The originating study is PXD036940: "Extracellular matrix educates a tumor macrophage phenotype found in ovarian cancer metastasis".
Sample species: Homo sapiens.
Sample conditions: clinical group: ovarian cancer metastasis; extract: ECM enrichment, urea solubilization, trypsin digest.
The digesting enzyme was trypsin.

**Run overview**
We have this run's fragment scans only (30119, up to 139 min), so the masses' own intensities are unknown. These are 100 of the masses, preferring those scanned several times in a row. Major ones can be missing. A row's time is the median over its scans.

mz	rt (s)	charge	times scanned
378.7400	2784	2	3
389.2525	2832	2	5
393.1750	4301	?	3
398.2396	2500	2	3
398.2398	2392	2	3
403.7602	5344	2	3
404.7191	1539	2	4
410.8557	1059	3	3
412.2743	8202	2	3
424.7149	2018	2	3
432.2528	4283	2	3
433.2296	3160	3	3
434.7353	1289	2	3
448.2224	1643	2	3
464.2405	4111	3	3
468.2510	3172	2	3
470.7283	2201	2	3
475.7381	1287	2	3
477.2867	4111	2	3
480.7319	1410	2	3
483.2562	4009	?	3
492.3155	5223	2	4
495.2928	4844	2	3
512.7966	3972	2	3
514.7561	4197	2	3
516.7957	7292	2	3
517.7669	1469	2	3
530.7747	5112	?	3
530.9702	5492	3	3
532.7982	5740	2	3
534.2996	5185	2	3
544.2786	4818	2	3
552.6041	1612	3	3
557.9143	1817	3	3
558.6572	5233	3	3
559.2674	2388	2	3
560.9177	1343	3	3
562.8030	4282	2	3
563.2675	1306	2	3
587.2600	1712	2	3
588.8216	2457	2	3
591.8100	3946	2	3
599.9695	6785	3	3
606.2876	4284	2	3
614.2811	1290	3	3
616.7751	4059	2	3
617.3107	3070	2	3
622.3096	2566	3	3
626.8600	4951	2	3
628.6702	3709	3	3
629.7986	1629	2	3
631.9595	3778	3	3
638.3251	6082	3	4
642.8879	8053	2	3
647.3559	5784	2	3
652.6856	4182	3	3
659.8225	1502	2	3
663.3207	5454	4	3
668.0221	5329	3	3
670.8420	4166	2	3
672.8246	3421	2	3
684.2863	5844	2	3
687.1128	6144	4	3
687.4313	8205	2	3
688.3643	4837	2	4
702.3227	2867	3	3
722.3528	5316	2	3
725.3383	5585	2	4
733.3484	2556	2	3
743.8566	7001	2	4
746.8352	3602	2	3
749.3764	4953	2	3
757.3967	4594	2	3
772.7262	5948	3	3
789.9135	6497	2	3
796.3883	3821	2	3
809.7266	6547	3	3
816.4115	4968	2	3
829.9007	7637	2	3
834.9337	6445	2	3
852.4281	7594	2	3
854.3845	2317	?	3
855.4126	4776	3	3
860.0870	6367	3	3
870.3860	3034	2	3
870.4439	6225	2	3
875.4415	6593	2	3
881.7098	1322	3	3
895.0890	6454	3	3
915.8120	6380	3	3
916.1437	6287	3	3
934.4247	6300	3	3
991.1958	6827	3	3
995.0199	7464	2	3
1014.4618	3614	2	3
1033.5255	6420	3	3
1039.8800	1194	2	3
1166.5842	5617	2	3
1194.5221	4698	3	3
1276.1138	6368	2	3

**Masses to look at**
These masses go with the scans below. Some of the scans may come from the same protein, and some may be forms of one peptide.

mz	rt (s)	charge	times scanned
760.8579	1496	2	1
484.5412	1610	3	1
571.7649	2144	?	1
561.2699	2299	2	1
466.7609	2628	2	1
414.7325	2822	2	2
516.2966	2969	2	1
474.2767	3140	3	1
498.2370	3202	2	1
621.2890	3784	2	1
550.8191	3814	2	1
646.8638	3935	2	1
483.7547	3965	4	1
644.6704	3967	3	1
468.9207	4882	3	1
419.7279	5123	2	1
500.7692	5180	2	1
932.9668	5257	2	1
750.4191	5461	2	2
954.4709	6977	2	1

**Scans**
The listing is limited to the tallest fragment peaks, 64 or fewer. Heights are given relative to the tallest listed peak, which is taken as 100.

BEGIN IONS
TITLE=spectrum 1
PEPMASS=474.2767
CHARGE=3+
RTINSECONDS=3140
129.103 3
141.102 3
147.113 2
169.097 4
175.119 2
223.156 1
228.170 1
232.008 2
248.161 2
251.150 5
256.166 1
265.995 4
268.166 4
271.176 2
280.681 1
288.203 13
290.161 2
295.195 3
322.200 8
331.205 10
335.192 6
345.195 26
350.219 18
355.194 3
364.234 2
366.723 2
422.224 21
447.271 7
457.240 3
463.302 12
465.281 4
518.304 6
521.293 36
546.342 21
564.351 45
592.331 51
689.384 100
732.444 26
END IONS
First choice: VLHLTPAPAVSSTK, probability 99%
Matched peaks:
689.384	y7
592.331	y6
564.351	b5
521.293	y5
345.195	y7++
732.444	b7
422.224	y4
546.342	b5-H2O
350.219	b3
463.302	b4
331.205	b6++
322.200	b6-H2O++
335.192	y3
251.150	int. LH
169.097	int. PA
465.281	int. LHLT
268.166	int. PAV
129.103	y1-H2O
141.102	int. PA-CO
248.161	y2
366.723	b7++
364.234	int. LHL
147.113	y1
223.156	int. LH-CO

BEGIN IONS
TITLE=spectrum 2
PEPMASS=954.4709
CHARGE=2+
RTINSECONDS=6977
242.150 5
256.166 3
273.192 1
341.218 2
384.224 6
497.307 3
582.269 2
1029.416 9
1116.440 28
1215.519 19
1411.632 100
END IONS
First choice: (+43.01)-VLQLPVVSGTC(+57.02)EC(+57.02)FQK, probability 35%
Matched peaks:
1411.632	y12
1116.440	y9
1215.519	y10
1029.416	y8
384.224	b3
242.150	int. LQ
497.307	b4
256.166	b2
582.269	y4

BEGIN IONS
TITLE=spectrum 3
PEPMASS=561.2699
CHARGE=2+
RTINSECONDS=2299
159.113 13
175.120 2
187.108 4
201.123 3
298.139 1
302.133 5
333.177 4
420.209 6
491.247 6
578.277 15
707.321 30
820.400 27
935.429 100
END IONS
First choice: SVDLESASGEK, probability 99%
Matched peaks:
935.429	y9
707.321	y7
820.400	y8
578.277	y6
159.113	a2
420.209	y4
491.247	y5
302.133	b3
187.108	b2
333.177	y3

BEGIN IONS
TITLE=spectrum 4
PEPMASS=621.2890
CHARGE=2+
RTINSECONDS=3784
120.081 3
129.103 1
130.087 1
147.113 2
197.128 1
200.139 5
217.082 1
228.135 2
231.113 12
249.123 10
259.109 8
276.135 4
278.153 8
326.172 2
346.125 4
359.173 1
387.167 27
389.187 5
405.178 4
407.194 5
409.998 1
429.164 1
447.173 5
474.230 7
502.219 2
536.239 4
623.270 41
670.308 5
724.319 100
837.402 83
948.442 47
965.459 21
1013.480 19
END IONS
First choice: EFQLTSEEMK, probability 99%
Matched peaks:
724.319	y6
837.402	y7
948.442	y8-NH3
623.270	y5
387.167	b3-H2O
965.459	y8
249.123	a2
259.109	b2-H2O
278.153	y2
474.230	y8-H2O++
389.187	y3-H2O
447.173	int. TSEE
407.194	y3
536.239	y4
276.135	int. FQ
346.125	int. SEE
405.178	b3
120.081	immonium F
147.113	y1
129.103	y1-H2O
217.082	int. SE
130.087	y1-NH3

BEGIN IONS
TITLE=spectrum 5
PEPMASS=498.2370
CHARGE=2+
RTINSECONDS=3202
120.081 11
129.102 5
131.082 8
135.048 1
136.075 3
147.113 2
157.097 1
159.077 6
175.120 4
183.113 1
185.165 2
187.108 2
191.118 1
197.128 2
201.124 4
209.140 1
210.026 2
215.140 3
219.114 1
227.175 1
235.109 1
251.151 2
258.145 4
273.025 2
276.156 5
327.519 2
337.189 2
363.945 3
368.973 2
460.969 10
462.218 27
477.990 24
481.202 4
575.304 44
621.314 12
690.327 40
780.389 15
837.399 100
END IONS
First choice: SAFDIGEEK, probability 99%
Matched peaks:
837.399	y7
575.304	y5
690.327	y6
462.218	y4
120.081	immonium F
131.082	a2
159.077	b2
129.102	y1-H2O
276.156	y2
258.145	y2-H2O
147.113	y1
191.118	int. AF-CO
219.114	int. AF

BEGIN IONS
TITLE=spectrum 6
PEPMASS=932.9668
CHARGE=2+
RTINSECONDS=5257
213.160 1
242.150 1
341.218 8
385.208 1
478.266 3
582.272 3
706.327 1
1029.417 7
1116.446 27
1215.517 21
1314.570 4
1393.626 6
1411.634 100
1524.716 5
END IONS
First choice: VLQLPVVSGTC(+57.02)EC(+57.02)FQK, probability 99%
Matched peaks:
1411.634	y12
1116.446	y9
1215.517	y10
341.218	b3
1029.417	y8
1393.626	y12-H2O
1524.716	y13
1314.570	y11
582.272	y4
213.160	b2
242.150	int. LQ
706.327	y12++

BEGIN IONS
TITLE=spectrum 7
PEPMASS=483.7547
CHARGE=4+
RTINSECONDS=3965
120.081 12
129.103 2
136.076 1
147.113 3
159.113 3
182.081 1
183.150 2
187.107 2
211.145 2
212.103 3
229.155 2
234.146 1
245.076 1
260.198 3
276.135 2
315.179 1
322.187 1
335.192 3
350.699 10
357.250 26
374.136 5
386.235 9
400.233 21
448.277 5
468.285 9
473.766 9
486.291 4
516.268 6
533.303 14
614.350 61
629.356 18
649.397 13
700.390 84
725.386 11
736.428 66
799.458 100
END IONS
First choice: ALHHGLAVFQDEGAEPLK, probability 99%
Matched peaks:
799.458	b8
700.390	b7
614.350	y6
357.250	y3
400.233	b8++
629.356	b6
120.081	immonium F
725.386	y7-H2O
350.699	b7++
473.766	b9++
468.285	y4-H2O
516.268	b5
486.291	y4
147.113	y1
260.198	y2
183.150	int. PL-CO
211.145	int. PL
276.135	int. FQ
129.103	y1-H2O
315.179	b6++
245.076	int. DE
322.187	b3

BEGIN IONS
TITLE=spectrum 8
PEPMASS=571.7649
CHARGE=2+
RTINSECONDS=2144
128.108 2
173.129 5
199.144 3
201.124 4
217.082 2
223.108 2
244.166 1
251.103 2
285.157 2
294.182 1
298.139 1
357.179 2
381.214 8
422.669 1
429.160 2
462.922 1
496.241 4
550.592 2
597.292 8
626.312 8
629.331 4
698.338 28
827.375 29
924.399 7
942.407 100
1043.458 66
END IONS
First choice: VTDETTDSFK, probability 99%
Matched peaks:
942.407	y8
1043.458	y9
827.375	y7
698.338	y6
597.292	y5
381.214	y3
924.399	y8-H2O
173.129	a2
496.241	y4
201.124	b2
217.082	int. TD
294.182	y2
298.139	b3-H2O

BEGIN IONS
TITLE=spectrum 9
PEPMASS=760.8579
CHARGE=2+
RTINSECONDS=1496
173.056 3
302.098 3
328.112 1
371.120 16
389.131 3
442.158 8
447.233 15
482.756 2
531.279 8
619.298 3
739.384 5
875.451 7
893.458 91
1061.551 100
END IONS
First choice: (+43.01)-EESAPAPGHQQAQK, probability 90%
Matched peaks:
1061.551	y10
893.458	y8
371.120	b3-H2O
447.233	y8++
531.279	y10++
442.158	b4-H2O
739.384	y6
389.131	b3
302.098	b2
619.298	int. PGHQQA
173.056	b1
482.756	y9++

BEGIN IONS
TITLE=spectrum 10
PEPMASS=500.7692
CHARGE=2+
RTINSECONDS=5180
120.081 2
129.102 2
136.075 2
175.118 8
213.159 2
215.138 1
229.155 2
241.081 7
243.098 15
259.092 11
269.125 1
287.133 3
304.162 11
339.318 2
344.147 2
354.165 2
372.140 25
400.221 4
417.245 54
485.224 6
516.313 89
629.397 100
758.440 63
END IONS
First choice: (+42.01)-AEELVLER, probability 99%
Matched peaks:
629.397	y5
516.313	y4
758.440	y6
417.245	y3
372.140	b3
243.098	b2
259.092	int. EE
304.162	y2
175.118	y1
241.081	int. EE-H2O
485.224	b4
400.221	y3-NH3
287.133	y2-NH3
344.147	a3
213.159	int. LV

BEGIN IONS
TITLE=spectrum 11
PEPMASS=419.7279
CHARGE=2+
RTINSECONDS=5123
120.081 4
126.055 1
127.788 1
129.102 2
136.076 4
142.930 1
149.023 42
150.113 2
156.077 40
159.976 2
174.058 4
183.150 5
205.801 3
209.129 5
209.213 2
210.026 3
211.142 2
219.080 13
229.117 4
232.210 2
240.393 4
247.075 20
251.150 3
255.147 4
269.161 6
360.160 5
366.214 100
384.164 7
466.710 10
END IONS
First choice: MDLLPLH, probability 90%
Matched peaks:
366.214	y3
156.077	y1
247.075	b2
219.080	a2
269.161	y2
183.150	int. LP-CO
360.160	b3
229.117	int. DL
251.150	y2-H2O
211.142	int. LP

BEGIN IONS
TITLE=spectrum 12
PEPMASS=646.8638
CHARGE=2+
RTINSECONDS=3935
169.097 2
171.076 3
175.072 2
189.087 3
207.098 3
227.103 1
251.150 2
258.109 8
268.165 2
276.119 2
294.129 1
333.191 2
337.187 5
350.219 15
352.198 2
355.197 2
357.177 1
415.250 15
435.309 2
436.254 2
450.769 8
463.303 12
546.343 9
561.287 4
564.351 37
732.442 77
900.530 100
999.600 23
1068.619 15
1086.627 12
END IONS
Compared with scan 1, this peptide measures about 128.10 Da lighter. Shared peaks include that scan's b3, b4, b5 and b7. Moved by the same mass: that scan's y3 to 207.098 (y2 here), y4 to 294.129 (y3 here), y7 to 561.287 (y6 here).
First choice: VLHLTPAPAVSST, probability 99%
Matched peaks:
900.530	b9
732.442	b7
564.351	b5
999.600	b10
1068.619	b11-H2O
415.250	b8++
350.219	b3
1086.627	b11
463.303	b4
546.343	b5-H2O
450.769	b9++
337.187	int. PAPA
561.287	y6
189.087	y2-H2O
207.098	y2
355.197	int. PAVS
435.309	a4
268.165	int. PAV
175.072	int. SS
169.097	int. PA
251.150	int. LH
436.254	int. PAPAV
276.119	y3-H2O
352.198	int. HLT
294.129	y3

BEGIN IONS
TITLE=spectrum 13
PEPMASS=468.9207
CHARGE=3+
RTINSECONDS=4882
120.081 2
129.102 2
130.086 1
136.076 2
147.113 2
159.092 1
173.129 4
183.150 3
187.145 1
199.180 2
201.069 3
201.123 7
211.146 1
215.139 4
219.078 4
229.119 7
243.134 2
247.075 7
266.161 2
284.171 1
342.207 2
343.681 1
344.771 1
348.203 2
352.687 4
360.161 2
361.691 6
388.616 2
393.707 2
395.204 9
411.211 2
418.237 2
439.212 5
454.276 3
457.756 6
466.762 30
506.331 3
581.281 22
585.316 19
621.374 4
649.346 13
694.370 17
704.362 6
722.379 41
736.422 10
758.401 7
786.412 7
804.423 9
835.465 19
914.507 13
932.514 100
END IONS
Compared with scan 11, the neutral mass is about 566.30 Da heavier. Recurring here: scan 11's b2 and b3. Shifted by that mass: that scan's y1 to 722.379 (y6 here), y2 to 835.465 (y7 here), y3 to 932.514 (y8 here).
First choice: MDLLPLHMGLHK, probability 99%
Matched peaks:
932.514	y8
722.379	y6
466.762	y8++
835.465	y7
585.316	y5
649.346	int. PLHMGL
247.075	b2
229.119	int. DL
201.123	int. DL-CO
361.691	y6++
439.212	int. LHMG
219.078	a2
454.276	y4
183.150	int. LP-CO
418.237	y7++
348.203	int. PLH
266.161	y2-H2O
129.102	y1-H2O
360.161	b3
147.113	y1
130.086	y1-NH3
284.171	y2
211.146	int. LP

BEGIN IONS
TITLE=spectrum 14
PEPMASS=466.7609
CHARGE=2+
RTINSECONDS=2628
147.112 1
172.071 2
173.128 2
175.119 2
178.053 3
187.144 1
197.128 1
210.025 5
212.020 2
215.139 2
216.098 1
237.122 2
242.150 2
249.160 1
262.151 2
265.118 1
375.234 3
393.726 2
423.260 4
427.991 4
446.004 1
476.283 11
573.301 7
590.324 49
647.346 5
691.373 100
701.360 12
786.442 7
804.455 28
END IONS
First choice: GALTNTLSR, probability 99%
Matched peaks:
691.373	y6
590.324	y5
804.455	y7
476.283	y4
573.301	y5-NH3
786.442	y7-H2O
375.234	y3
262.151	y2
215.139	int. LT
393.726	y7-H2O++
242.150	b3
175.119	y1
187.144	int. LT-CO
197.128	int. LT-H2O
216.098	int. TN

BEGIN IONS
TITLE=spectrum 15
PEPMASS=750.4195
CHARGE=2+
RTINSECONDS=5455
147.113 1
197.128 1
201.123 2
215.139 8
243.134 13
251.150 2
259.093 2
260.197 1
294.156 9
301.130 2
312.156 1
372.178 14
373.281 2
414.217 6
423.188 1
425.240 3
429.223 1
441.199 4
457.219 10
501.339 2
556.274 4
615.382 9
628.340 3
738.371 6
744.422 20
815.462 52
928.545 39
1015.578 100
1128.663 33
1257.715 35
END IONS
First choice: LEELSLAENQLLK, probability 99%
Matched peaks:
1015.578	y9
815.462	y7
928.545	y8
1257.715	y11
1128.663	y10
744.422	y6
372.178	b3
243.134	b2
615.382	y5
215.139	a2
373.281	y3
259.093	int. EE
501.339	y4
201.123	int. LS
260.197	y2
147.113	y1

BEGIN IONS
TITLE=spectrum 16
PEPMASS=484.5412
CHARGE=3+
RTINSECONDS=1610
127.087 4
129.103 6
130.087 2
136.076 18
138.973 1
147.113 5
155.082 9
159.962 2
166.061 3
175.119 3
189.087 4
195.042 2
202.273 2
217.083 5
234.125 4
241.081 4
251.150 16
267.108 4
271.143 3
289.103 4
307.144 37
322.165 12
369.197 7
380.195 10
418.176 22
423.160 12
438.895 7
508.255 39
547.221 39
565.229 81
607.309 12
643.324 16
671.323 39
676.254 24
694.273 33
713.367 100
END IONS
First choice: IHEAGYSEEEC(+57.02)K, probability 99%
Matched peaks:
565.229	y4
547.221	y4-H2O
671.323	b6
508.255	b5
307.144	y2
694.273	y5
676.254	y5-H2O
418.176	y3-H2O
136.076	immonium Y
643.324	a6
251.150	b2
380.195	b3
129.103	y1-H2O
217.083	int. SE
147.113	y1
189.087	int. SE-CO
267.108	int. HE
130.087	y1-NH3

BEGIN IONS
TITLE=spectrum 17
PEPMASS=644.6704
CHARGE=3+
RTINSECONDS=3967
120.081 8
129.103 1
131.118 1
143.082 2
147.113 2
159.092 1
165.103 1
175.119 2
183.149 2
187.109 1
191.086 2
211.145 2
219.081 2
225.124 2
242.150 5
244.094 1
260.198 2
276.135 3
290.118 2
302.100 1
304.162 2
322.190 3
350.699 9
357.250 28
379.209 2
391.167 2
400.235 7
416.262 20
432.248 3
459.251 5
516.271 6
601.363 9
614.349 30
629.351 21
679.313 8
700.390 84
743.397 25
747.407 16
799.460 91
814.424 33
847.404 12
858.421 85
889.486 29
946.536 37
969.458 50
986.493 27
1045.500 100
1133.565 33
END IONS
The same neutral mass as scan 7, at another charge and at about the same time. The peaks in common include scan 7's b7, b7++, b8, b8++, y1, y2, y3 and y6.
First choice: ALHHGLAVFQDEGAEPLK, probability 99%
Matched peaks:
799.460	b8
858.421	y8
700.390	b7
969.458	y9-NH3
946.536	b9
1133.565	y10
614.349	y6
357.250	y3
986.493	y9
743.397	y7
629.351	b6
350.699	b7++
601.363	a6
120.081	immonium F
400.235	b8++
516.271	b5
459.251	b4
242.150	int. GLA
276.135	int. FQ
322.190	b3
379.209	int. HGLA
211.145	int. PL
183.149	int. PL-CO
147.113	y1
260.198	y2
129.103	y1-H2O
244.094	int. QD
302.100	int. DEG

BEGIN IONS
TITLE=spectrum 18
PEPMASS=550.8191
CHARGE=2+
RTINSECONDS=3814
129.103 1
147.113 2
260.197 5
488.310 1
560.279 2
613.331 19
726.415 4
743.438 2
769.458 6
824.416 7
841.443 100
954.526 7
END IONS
First choice: RLEVDIDIK, probability 99%
Matched peaks:
841.443	b7
613.331	b5
954.526	b8
824.416	b7-NH3
260.197	y2
726.415	b6
147.113	y1
488.310	y4
129.103	y1-H2O

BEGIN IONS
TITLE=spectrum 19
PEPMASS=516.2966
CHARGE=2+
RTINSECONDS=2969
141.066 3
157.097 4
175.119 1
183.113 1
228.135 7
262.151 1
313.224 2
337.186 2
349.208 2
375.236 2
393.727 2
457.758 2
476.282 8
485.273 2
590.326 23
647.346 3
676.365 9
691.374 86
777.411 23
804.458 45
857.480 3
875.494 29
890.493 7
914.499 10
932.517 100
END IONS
Relative to scan 14, the neutral mass is about 99.07 Da heavier. Shared peaks include that scan's y1, y2, y3, y4, y5, y6 and y7.
First choice: VGALTNTLSR, probability 99%
Matched peaks:
932.517	y9
691.374	y6
804.458	y7
875.494	y8
590.326	y5
914.499	y9-H2O
476.282	y4
228.135	b3
157.097	b2
857.480	b9
457.758	y9-H2O++
375.236	y3
337.186	y6-H2O++
393.727	y7-H2O++
175.119	y1
262.151	y2

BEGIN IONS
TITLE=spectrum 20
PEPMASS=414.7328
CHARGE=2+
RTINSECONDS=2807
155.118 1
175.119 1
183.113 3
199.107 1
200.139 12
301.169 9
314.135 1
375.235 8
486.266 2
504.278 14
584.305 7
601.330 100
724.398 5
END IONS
First choice: NLPESLR, probability 99%
Matched peaks:
601.330	y5
504.278	y4
200.139	a2
301.169	y5++
375.235	y3
584.305	y5-NH3
486.266	y4-H2O
175.119	y1
314.135	int. PES

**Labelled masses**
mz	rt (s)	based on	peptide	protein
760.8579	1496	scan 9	(+43.01)-EESAPAPGHQQAQK	PLIN1
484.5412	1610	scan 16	IHEAGYSEEEC(+57.02)K	GNAI1
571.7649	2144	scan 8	VTDETTDSFK	COL12A1
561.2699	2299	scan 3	SVDLESASGEK	TNC
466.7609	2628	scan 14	GALTNTLSR	PLIN1
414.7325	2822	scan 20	NLPESLR	OGN (or a close relative)
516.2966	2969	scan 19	VGALTNTLSR	PLIN1
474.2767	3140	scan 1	VLHLTPAPAVSSTK	PLIN1
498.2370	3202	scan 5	SAFDIGEEK	COL12A1
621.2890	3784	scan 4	EFQLTSEEMK	AKR1C1 (or a close relative)
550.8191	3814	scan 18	RLEVDIDIK	FGA
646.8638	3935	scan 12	VLHLTPAPAVSST	PLIN1
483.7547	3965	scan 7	ALHHGLAVFQDEGAEPLK	C4B (or a close relative)
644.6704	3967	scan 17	ALHHGLAVFQDEGAEPLK	C4B (or a close relative)
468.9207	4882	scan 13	MDLLPLHMGLHK	TGM2
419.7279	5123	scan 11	MDLLPLH	TGM2
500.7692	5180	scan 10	(+42.01)-AEELVLER	TGM2
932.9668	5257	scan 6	VLQLPVVSGTC(+57.02)EC(+57.02)FQK	PLIN1
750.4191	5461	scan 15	LEELSLAENQLLK	OGN
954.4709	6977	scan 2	(+43.01)-VLQLPVVSGTC(+57.02)EC(+57.02)FQK (only a guess)	PLIN1, if the peptide is right

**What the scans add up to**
- Scans 1, 6, 9, 12, 14 and 19: 6 peptides of Perilipin-1 (PLIN1, O60240). These scans cover residues 24-39, 197-210, 222-231 and 364-377 of its 522 residues. Scan 2 may belong here too.
- Scans 5 and 8: 2 peptides of Collagen alpha-1(XII) chain (COL12A1, Q99715). These scans cover residues 168-176 and 731-740 of its 3063 residues.
- Scans 10, 11 and 13: 3 peptides of Protein-glutamine gamma-glutamyltransferase 2 (TGM2, P21980). These scans cover residues 2-9 and 652-663 of its 687 residues.
- Scans 15 and 20: 2 peptides of Mimecan (OGN, P20774). These scans cover residues 169-181 and 231-237 of its 298 residues. 1 of the peptides could also come from a close relative.